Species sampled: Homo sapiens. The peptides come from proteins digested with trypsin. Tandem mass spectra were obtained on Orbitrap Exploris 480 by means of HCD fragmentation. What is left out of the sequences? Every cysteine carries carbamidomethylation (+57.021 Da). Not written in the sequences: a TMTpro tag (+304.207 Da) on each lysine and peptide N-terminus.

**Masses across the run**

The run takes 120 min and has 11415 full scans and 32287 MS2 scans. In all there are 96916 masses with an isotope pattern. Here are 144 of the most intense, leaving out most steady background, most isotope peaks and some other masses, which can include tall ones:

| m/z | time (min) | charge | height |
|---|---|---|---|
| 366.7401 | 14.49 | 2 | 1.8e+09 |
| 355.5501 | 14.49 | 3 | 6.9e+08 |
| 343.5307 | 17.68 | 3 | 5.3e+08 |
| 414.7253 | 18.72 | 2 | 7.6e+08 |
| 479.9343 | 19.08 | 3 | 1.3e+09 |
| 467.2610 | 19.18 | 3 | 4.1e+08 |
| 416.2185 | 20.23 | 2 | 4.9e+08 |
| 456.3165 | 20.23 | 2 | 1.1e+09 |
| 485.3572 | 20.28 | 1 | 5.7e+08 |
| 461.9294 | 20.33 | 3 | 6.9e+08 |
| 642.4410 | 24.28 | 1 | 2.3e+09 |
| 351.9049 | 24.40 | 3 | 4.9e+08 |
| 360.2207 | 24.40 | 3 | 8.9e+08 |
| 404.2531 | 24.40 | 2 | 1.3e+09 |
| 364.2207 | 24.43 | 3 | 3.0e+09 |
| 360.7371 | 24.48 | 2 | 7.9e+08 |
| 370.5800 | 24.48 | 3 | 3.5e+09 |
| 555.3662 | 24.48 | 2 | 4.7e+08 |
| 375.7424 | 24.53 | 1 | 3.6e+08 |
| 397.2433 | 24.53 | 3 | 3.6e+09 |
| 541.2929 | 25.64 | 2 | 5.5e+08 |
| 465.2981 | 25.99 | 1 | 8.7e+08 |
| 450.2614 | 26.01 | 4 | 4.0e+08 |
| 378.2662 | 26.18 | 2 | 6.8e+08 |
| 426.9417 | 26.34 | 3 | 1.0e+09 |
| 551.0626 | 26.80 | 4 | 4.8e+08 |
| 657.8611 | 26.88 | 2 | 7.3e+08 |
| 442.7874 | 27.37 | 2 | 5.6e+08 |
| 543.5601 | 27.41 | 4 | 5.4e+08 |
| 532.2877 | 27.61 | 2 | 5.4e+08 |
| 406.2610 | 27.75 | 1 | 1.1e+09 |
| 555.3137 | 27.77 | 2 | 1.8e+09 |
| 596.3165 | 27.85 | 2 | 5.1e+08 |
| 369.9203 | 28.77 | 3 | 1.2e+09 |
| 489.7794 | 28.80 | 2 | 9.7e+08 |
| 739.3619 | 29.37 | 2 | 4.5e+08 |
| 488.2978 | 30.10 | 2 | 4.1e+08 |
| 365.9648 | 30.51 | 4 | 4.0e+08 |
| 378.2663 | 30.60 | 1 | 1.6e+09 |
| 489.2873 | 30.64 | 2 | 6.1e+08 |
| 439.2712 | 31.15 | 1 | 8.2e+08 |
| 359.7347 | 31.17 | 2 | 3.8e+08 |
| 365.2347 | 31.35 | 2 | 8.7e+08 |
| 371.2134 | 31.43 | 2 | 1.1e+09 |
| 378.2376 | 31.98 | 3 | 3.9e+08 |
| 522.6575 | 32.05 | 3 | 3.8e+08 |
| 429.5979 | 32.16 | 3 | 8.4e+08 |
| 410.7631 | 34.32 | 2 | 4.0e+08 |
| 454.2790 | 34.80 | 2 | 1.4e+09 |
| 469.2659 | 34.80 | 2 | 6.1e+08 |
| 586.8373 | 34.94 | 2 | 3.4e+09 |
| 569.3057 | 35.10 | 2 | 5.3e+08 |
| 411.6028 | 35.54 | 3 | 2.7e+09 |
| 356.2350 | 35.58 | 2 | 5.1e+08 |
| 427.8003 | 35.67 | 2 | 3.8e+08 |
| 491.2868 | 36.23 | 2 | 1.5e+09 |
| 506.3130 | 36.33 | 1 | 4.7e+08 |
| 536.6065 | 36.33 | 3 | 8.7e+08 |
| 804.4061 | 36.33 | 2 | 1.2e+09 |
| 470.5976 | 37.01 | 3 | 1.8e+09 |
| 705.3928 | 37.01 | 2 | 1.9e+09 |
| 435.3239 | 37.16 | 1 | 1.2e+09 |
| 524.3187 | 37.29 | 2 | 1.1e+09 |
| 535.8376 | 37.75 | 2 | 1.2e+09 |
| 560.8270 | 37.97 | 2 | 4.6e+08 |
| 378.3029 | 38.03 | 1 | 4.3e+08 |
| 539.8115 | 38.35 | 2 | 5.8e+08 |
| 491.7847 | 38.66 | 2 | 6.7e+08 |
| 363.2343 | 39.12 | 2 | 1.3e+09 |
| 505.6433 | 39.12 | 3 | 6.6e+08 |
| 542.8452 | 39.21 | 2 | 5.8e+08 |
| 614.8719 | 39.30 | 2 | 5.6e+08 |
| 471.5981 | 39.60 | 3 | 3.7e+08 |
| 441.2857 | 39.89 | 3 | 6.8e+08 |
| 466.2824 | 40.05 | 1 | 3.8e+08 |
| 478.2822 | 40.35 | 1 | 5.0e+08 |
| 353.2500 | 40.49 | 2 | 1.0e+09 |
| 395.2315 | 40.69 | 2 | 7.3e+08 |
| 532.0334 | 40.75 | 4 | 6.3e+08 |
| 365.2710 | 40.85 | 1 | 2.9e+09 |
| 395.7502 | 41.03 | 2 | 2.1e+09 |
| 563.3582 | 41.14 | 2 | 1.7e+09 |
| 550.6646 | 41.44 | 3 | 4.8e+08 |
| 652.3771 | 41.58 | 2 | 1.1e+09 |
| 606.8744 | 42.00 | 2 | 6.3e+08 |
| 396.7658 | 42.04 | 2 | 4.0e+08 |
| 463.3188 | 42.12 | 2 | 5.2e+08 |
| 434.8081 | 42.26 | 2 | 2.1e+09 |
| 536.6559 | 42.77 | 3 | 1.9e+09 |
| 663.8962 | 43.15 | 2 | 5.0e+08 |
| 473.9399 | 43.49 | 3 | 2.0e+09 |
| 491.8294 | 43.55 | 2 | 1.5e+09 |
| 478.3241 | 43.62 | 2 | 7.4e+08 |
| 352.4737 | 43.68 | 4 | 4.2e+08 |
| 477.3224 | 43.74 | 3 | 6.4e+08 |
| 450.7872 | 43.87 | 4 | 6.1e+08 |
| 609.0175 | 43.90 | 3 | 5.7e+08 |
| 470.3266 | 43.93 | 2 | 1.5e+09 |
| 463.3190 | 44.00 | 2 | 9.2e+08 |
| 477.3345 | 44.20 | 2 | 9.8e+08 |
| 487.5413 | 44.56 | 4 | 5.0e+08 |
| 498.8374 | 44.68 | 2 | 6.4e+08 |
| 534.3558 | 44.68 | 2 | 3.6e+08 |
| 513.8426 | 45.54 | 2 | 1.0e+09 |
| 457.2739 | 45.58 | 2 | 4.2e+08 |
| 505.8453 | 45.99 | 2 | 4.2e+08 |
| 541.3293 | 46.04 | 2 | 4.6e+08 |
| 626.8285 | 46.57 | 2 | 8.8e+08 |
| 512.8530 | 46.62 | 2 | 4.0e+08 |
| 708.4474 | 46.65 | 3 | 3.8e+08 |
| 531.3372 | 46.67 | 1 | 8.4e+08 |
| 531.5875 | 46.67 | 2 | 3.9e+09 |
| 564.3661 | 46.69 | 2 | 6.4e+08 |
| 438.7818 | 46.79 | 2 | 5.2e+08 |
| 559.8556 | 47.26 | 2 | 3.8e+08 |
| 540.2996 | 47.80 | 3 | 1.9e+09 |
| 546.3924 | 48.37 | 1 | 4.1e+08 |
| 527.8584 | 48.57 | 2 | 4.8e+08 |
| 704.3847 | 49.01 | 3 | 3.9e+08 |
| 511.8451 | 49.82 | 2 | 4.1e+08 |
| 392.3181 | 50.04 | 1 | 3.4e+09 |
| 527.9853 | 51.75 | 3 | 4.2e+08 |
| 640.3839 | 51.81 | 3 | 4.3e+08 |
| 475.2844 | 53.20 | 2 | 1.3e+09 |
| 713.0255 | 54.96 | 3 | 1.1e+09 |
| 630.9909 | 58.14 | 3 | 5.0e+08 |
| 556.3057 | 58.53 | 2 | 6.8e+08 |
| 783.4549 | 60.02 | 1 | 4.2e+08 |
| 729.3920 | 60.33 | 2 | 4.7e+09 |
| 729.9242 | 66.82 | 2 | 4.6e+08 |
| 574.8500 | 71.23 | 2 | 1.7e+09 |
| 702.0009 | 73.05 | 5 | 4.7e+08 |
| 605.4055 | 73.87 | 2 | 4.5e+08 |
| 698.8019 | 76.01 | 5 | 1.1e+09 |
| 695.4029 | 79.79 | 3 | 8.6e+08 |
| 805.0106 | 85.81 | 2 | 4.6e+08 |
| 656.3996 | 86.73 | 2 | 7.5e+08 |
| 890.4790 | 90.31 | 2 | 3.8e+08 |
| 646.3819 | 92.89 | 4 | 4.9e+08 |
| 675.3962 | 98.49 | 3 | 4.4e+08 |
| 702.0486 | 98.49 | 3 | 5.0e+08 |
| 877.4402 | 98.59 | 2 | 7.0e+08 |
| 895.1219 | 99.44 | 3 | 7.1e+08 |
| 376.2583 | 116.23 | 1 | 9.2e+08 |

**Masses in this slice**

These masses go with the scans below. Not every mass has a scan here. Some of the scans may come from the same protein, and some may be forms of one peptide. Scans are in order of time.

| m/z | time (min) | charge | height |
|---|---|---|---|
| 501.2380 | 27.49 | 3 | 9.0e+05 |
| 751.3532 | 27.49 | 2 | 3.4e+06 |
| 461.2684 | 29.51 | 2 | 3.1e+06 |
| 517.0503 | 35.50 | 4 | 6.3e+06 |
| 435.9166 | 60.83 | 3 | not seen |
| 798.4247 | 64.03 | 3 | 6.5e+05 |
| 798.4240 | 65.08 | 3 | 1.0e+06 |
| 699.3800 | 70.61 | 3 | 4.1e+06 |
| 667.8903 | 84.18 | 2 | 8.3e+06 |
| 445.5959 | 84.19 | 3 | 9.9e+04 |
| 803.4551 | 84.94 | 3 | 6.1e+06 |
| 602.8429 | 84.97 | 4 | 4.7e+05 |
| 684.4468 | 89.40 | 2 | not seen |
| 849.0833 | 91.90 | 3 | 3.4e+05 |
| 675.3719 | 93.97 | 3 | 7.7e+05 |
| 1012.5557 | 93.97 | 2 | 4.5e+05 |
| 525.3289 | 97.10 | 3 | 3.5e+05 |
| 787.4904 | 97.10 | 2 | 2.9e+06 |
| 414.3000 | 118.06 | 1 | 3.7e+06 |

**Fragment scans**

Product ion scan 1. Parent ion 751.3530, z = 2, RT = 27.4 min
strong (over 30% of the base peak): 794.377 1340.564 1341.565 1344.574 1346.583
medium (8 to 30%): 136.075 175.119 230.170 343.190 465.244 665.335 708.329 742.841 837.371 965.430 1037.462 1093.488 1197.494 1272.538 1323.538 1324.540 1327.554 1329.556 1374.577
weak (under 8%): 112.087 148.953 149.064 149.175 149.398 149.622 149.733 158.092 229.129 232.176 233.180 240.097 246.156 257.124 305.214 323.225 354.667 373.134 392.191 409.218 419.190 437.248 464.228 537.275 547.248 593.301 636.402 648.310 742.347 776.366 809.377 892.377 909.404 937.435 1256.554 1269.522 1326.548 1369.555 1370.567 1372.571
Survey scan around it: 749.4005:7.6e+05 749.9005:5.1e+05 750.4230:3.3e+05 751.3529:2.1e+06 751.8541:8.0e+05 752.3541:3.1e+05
Peptide call: CQDEQQYAR
Probability correct: 99%
Peak assignments: 112.087 (immonium R-NH3), 136.075 (immonium Y), 158.092 (y1-NH3), 175.119 (y1), 229.129 (y2-NH3), 246.156 (y2), 305.214 (cleaved tag), 373.134 (internal QDE), 392.191 (y3-NH3), 409.218 (y3), 437.248 (a1), 465.244 (b1), 537.275 (y4), 593.301 (b2), 648.310 (y5-NH3), 665.335 (y5), 708.329 (b3), 742.347 (parent-H2O²⁺), 742.841 (parent-NH3²⁺), 776.366 (y6-H2O), 794.377 (y6), 809.377 (a4), 837.371 (b4), 892.377 (y7-NH3), 909.404 (y7), 937.435 (a5), 965.430 (b5), 1037.462 (y8), 1093.488 (b6), 1256.554 (b7)

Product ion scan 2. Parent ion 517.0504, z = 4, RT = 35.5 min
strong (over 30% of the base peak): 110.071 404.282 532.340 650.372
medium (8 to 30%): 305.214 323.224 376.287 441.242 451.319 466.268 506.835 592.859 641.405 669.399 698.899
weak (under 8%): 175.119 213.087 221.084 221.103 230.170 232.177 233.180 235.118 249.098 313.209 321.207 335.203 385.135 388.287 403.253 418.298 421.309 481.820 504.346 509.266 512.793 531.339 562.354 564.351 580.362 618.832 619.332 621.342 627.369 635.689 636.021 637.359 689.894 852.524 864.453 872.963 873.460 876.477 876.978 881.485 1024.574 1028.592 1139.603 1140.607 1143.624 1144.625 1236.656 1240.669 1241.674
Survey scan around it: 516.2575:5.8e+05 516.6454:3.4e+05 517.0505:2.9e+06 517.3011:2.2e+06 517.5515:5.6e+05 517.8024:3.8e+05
Peptide call: VQHPN[Deamidated]GN[Deamidated]KEK
Probability correct: 99%
Peak assignments: 110.071 (immonium H), 213.087 (internal PN[Deamidated]), 235.118 (internal HP), 305.214 (cleaved tag), 335.203 (b3²⁺), 376.287 (a1), 385.135 (internal PN[Deamidated]GN[Deamidated]), 404.282 (b1), 441.242 (b5²⁺), 451.319 (y1), 466.268 (y7³⁺), 504.346 (a2), 506.835 (y3²⁺), 512.793 (parent-NH3⁴⁺), 532.340 (b2), 562.354 (y2-H2O), 564.351 (y4²⁺), 580.362 (y2), 592.859 (y5²⁺), 641.405 (a3), 650.372 (y6²⁺), 669.399 (b3), 689.894 (y7-H2O²⁺), 698.899 (y7²⁺), 864.453 (b5-NH3), 881.485 (b5)

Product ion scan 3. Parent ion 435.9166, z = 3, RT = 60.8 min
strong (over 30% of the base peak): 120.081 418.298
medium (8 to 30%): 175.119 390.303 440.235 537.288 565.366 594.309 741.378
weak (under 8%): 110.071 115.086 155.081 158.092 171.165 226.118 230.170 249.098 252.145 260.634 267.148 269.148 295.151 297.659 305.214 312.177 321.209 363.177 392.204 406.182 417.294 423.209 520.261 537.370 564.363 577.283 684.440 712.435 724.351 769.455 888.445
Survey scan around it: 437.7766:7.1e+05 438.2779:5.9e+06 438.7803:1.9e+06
Peptide call: LFFGPQHR
Probability correct: 99%
Peak assignments: 110.071 (immonium H), 120.081 (immonium F), 155.081 (internal GP), 158.092 (y1-NH3), 175.119 (y1), 226.118 (internal PQ), 260.634 (y4-NH3²⁺), 269.148 (y4²⁺), 295.151 (y2-NH3), 297.659 (y5²⁺), 305.214 (cleaved tag), 312.177 (y2), 363.177 (internal PQH), 390.303 (a1), 418.298 (b1), 423.209 (y3-NH3), 440.235 (y3), 520.261 (y4-NH3), 537.288 (y4), 537.370 (a2), 565.366 (b2), 577.283 (y5-NH3), 594.309 (y5), 684.440 (a3), 712.435 (b3), 724.351 (y6-NH3), 741.378 (y6), 769.455 (b4), 888.445 (y7)

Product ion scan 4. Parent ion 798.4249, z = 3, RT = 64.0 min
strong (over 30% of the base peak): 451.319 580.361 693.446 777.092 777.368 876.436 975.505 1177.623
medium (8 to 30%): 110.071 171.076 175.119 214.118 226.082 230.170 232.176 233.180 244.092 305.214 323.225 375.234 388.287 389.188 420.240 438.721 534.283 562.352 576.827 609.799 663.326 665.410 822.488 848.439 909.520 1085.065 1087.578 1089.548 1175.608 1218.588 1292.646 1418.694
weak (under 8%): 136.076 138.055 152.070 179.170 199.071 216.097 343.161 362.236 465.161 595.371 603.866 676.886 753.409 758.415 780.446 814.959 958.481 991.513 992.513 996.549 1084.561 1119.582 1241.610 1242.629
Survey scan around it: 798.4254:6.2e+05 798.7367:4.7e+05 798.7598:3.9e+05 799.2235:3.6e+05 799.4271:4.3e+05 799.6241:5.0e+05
Peptide call: DNAKN[Deamidated]SLYLQM[Oxidation]N[Deamidated]SLR
Probability correct: 60%
Alternative assignments: DNAKN[Deamidated]SLYLQ[Deamidated]M[Oxidation]NSLR [15%]
Localization is not certain.
Peak assignments, assuming the first: 136.076 (immonium Y), 175.119 (y1), 305.214 (cleaved tag), 375.234 (y3), 420.240 (b1), 534.283 (b2), 576.827 (b5²⁺), 676.886 (b7²⁺), 758.415 (b8²⁺), 777.092 (parent-CH4SO³⁺), 814.959 (b9²⁺), 1177.623 (y10-CH4SO), 1241.610 (y10), 1292.646 (y11-CH4SO)

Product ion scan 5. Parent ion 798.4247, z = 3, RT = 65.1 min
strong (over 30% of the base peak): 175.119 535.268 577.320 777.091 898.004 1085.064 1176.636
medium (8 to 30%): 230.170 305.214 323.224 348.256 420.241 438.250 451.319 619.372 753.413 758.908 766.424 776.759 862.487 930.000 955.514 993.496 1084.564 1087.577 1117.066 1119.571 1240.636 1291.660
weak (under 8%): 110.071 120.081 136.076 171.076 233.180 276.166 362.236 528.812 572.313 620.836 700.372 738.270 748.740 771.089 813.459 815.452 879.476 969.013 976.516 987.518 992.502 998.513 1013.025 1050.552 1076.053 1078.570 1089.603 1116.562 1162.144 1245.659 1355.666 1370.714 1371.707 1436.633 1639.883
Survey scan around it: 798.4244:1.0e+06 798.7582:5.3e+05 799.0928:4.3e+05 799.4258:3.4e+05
Peptide call: DN[Deamidated]AKN[Deamidated]SLYLQM[Oxidation]NSLR
Probability correct: 99%
Peak assignments: 136.076 (immonium Y), 175.119 (y1), 305.214 (cleaved tag), 420.241 (b1), 535.268 (b2), 572.313 (y5-CH4SO), 577.320 (b5²⁺), 619.372 (internal N[Deamidated]AK), 620.836 (b6²⁺), 700.372 (y6-CH4SO), 758.908 (b8²⁺), 777.091 (parent-CH4SO³⁺), 813.459 (y7-CH4SO), 815.452 (b9²⁺), 879.476 (b10²⁺), 898.004 (y13-CH4SO²⁺), 930.000 (y13²⁺), 955.514 (y14-CH4SO²⁺), 976.516 (y8-CH4SO), 987.518 (y14²⁺), 1089.603 (y9-CH4SO), 1176.636 (y10-CH4SO), 1240.636 (y10), 1291.660 (y11-CH4SO), 1355.666 (y11)

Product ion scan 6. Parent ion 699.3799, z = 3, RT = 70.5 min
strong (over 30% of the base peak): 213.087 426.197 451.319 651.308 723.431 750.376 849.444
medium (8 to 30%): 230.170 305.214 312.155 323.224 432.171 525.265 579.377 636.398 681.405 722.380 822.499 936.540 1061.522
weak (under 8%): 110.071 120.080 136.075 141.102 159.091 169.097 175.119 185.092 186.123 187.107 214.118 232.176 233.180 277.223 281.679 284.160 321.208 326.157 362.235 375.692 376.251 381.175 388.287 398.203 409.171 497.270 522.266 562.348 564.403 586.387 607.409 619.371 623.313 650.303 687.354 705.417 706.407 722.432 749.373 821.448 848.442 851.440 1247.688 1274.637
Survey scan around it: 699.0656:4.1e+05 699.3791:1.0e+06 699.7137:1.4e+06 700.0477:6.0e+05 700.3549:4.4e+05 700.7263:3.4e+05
Peptide call: GCEVVPDVNVSGQK
Probability correct: 99%
Peak assignments: 169.097 (internal VS-H2O), 185.092 (internal PD-CO), 186.123 (internal VN-CO), 187.107 (internal VS), 213.087 (internal PD), 214.118 (internal VN), 281.679 (y2-NH3²⁺), 305.214 (cleaved tag), 312.155 (internal VPD), 362.235 (b1), 426.197 (internal PDVN), 451.319 (y1), 522.266 (b2), 525.265 (internal PDVNV), 562.348 (y2-NH3), 579.377 (y2), 619.371 (y3-NH3), 623.313 (a3), 636.398 (y3), 651.308 (b3), 705.417 (y4-H2O), 706.407 (y4-NH3), 722.380 (a4), 723.431 (y4), 750.376 (b4), 821.448 (a5), 822.499 (y5), 849.444 (b5), 936.540 (y6), 1061.522 (b7), 1247.688 (y9), 1274.637 (b9)

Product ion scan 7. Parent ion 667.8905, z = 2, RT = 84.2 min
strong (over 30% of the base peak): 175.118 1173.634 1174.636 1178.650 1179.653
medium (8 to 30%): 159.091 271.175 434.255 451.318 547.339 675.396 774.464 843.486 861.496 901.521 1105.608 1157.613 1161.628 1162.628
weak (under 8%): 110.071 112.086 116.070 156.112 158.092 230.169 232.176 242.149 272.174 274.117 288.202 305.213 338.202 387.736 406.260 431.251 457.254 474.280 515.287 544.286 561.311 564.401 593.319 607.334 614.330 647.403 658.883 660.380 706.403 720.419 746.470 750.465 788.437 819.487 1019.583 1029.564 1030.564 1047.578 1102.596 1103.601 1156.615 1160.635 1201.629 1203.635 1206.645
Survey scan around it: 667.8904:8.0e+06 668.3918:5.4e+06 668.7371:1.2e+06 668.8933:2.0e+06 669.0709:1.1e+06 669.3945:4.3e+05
Peptide call: Q[Deamidated]IQVSWLR
Probability correct: 99%
Peak assignments: 112.086 (immonium R-NH3), 158.092 (y1-NH3), 159.091 (immonium W), 175.118 (y1), 271.175 (y2-NH3), 288.202 (y2), 305.213 (cleaved tag), 406.260 (a1), 434.255 (b1), 457.254 (y3-NH3), 474.280 (y3), 544.286 (y4-NH3), 547.339 (b2), 561.311 (y4), 647.403 (a3), 658.883 (parent-H2O²⁺), 660.380 (y5), 675.396 (b3), 746.470 (a4), 774.464 (b4), 788.437 (y6), 843.486 (b5-H2O), 861.496 (b5), 901.521 (y7), 1019.583 (a6), 1029.564 (b6-H2O), 1030.564 (b6-H2O iso1), 1047.578 (b6)

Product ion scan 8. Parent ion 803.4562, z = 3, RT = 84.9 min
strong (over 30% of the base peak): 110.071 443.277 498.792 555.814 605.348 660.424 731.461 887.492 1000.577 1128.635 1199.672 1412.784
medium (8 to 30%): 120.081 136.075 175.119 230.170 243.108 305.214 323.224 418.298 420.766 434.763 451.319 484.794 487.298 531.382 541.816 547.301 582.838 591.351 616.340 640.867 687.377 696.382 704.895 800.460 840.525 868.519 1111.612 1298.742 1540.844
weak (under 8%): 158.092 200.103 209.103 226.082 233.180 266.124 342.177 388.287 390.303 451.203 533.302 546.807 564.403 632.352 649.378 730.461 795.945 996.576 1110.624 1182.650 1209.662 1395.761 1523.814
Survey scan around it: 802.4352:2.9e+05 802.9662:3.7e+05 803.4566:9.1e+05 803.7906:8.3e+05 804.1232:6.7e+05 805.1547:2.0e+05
Peptide call: ILEAHQNVAQLSLAEAQLR
Probability correct: 99%
Peak assignments: 110.071 (immonium H), 158.092 (y1-NH3), 175.119 (y1), 200.103 (internal AQ), 209.103 (internal AH), 243.108 (internal QN), 266.124 (internal HQ), 305.214 (cleaved tag), 342.177 (internal QNV), 390.303 (a1), 418.298 (b1), 434.763 (b5²⁺), 451.203 (internal AHQN), 487.298 (y4), 498.792 (b6²⁺), 531.382 (b2), 546.807 (b7-H2O²⁺), 547.301 (b7-NH3²⁺), 555.814 (b7²⁺), 605.348 (b8²⁺), 616.340 (y5), 632.352 (b9-NH3²⁺), 640.867 (b9²⁺), 660.424 (b3), 687.377 (y6), 696.382 (b10-NH3²⁺), 704.895 (b10²⁺), 731.461 (b4), 795.945 (b12-H2O²⁺), 800.460 (y7), 840.525 (a5), 868.519 (b5), 887.492 (y8), 996.576 (b6), 1000.577 (y9), 1110.624 (b7), 1111.612 (y10-NH3), 1128.635 (y10), 1182.650 (y11-NH3), 1199.672 (y11), 1298.742 (y12), 1395.761 (y13-NH3), 1412.784 (y13), 1523.814 (y14-NH3), 1540.844 (y14)

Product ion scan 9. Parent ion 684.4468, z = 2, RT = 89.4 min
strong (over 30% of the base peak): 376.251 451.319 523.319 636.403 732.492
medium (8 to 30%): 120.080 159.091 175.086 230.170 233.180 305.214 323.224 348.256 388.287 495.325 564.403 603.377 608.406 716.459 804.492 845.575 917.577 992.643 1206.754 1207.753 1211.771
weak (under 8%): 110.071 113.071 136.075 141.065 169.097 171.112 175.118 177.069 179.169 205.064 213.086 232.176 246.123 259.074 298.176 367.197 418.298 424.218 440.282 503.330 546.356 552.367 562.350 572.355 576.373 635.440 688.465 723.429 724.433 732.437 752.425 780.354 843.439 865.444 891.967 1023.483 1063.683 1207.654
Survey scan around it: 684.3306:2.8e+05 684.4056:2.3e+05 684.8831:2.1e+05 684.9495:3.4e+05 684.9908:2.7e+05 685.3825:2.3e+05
Peptide call: AFLPALK
Probability correct: 98%
Peak assignments: 120.080 (immonium F), 169.097 (internal PA), 305.214 (cleaved tag), 348.256 (a1), 376.251 (b1), 451.319 (y1), 495.325 (a2), 523.319 (b2), 564.403 (y2), 608.406 (a3), 635.440 (y3), 636.403 (b3), 732.492 (y4), 804.492 (b5), 845.575 (y5), 917.577 (b6), 992.643 (y6)

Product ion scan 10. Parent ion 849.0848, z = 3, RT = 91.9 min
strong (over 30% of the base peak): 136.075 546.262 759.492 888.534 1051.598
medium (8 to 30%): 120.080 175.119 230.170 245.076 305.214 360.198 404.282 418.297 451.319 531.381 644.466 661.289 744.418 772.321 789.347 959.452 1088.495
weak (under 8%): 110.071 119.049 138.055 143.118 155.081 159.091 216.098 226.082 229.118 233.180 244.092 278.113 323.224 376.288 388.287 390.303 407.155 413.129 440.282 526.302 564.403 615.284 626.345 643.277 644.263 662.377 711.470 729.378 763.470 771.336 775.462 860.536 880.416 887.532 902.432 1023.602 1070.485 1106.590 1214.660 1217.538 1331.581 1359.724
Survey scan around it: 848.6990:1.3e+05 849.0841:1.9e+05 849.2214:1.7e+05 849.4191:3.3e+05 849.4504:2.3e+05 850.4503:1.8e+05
Peptide call: LLIDEYYNEEGLQN[Deamidated]GEGQR
Probability correct: 99%
Peak assignments: 136.075 (immonium Y), 175.119 (y1), 216.098 (internal NE-CO), 226.082 (internal NE-H2O), 229.118 (internal ID), 244.092 (internal NE), 245.076 (internal DE), 278.113 (internal YN), 305.214 (cleaved tag), 360.198 (y3), 390.303 (a1), 407.155 (internal YNE), 418.297 (b1), 531.381 (b2), 546.262 (y5), 643.277 (y6-H2O), 644.263 (y6-NH3), 644.466 (b3), 661.289 (y6), 759.492 (b4), 771.336 (y7-H2O), 772.321 (y7-NH3), 789.347 (y7), 860.536 (a5), 888.534 (b5), 902.432 (y8), 959.452 (y9), 1023.602 (a6), 1051.598 (b6), 1070.485 (y10-H2O), 1088.495 (y10), 1214.660 (b7), 1217.538 (y11), 1331.581 (y12)

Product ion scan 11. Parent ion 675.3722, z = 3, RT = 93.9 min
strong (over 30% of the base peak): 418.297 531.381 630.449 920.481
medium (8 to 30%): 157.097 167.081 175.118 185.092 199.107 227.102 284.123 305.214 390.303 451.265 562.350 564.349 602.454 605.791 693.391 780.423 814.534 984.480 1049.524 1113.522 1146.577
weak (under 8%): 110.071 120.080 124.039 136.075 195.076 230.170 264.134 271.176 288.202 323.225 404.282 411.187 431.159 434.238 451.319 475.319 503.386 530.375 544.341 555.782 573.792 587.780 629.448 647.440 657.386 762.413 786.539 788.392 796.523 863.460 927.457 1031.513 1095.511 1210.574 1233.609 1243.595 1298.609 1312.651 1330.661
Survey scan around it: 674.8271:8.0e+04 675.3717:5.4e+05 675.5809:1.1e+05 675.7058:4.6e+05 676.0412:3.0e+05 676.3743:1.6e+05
Peptide call: LLVPSPEGM[Oxidation]SEIYLR
Probability correct: 99%
Peak assignments: 136.075 (immonium Y), 157.097 (internal PS-CO), 167.081 (internal PS-H2O), 175.118 (y1), 185.092 (internal PS), 199.107 (internal PE-CO), 227.102 (internal PE), 271.176 (y2-NH3), 284.123 (internal PEG), 288.202 (y2), 305.214 (cleaved tag), 390.303 (a1), 411.187 (internal PSPE), 418.297 (b1), 431.159 (internal PEGM[Oxidation]), 434.238 (y3-NH3), 451.265 (y3), 503.386 (a2), 531.381 (b2), 564.349 (y4), 573.792 (y10-CH4SO²⁺), 602.454 (a3), 605.791 (y10²⁺), 630.449 (b3), 693.391 (y5), 762.413 (y6-H2O), 780.423 (y6), 786.539 (a5), 796.523 (b5-H2O), 814.534 (b5), 863.460 (y7-CH4SO), 920.481 (y8-CH4SO), 927.457 (y7), 984.480 (y8), 1049.524 (y9-CH4SO), 1095.511 (y9-H2O), 1113.522 (y9), 1146.577 (y10-CH4SO), 1210.574 (y10), 1233.609 (y11-CH4SO), 1330.661 (y12-CH4SO)

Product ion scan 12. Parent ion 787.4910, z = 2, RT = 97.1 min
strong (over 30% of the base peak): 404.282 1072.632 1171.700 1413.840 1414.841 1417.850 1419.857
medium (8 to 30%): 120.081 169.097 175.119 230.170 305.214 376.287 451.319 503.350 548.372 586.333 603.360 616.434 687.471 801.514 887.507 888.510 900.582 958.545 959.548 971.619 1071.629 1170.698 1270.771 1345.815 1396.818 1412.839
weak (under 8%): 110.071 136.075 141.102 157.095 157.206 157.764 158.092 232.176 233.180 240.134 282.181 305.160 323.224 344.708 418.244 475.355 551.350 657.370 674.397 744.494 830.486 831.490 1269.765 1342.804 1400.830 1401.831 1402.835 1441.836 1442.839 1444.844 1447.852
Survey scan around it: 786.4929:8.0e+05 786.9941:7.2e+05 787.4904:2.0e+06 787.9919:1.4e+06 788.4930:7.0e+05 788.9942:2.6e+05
Peptide call: VVLAGGVAPALFR
Probability correct: 99%
Peak assignments: 120.081 (immonium F), 158.092 (y1-NH3), 175.119 (y1), 240.134 (internal APA), 282.181 (internal PAL), 305.160 (y2-NH3), 305.214 (cleaved tag), 376.287 (a1), 404.282 (b1), 418.244 (y3-NH3), 475.355 (a2), 503.350 (b2), 586.333 (y5-NH3), 603.360 (y5), 616.434 (b3), 657.370 (y6-NH3), 674.397 (y6), 687.471 (b4), 744.494 (b5), 801.514 (b6), 830.486 (y8), 887.507 (y9), 900.582 (b7), 958.545 (y10), 971.619 (b8), 1071.629 (y11), 1170.698 (y12)

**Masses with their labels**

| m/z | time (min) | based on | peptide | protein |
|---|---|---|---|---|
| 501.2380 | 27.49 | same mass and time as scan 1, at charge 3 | CQDEQQYAR | FERMT3 |
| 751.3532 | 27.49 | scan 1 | CQDEQQYAR | FERMT3 |
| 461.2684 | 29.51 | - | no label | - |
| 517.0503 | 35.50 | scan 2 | VQHPN[Deamidated]GN[Deamidated]KEK | IGHM |
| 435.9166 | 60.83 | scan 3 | LFFGPQHR | FERMT3 |
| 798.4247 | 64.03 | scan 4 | DNAKN[Deamidated]SLYLQM[Oxidation]N[Deamidated]SLR (uncertain) | IGHV3-7 (or a close relative), if the peptide is right |
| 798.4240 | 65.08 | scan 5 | DN[Deamidated]AKN[Deamidated]SLYLQM[Oxidation]NSLR | IGHV3-7 (or a close relative) |
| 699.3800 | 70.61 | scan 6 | GCEVVPDVNVSGQK | FERMT3 |
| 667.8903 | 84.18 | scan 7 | Q[Deamidated]IQVSWLR | IGHM |
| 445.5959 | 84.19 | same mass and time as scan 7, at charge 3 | Q[Deamidated]IQVSWLR | IGHM |
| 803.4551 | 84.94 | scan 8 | ILEAHQNVAQLSLAEAQLR | FERMT3 |
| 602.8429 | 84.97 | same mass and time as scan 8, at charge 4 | ILEAHQNVAQLSLAEAQLR | FERMT3 |
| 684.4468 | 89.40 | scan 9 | AFLPALK | EPB42 |
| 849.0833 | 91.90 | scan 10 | LLIDEYYNEEGLQN[Deamidated]GEGQR | EPB42 |
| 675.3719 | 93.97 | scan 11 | LLVPSPEGM[Oxidation]SEIYLR | FERMT3 |
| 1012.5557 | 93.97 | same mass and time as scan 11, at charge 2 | LLVPSPEGM[Oxidation]SEIYLR | FERMT3 |
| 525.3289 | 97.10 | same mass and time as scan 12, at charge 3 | VVLAGGVAPALFR | FERMT3 |
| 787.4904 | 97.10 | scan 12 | VVLAGGVAPALFR | FERMT3 |
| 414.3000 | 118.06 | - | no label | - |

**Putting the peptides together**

- Scans 1, 3, 6, 8, 11 and 12: 6 peptides of Fermitin family homolog 3 (FERMT3, Q86UX7). These scans cover residues 91-98, 167-179, 406-419, 424-447 and 524-542 of its 667 residues.
- Scans 2 and 7: 2 peptides of Immunoglobulin heavy constant mu (IGHM, P01871). These scans cover residues 90-99 and 143-150 of its 474 residues.
- Scans 9 and 10: 2 peptides of Protein 4.2 (EPB42, P16452). These scans cover residues 51-57 and 302-320 of its 691 residues.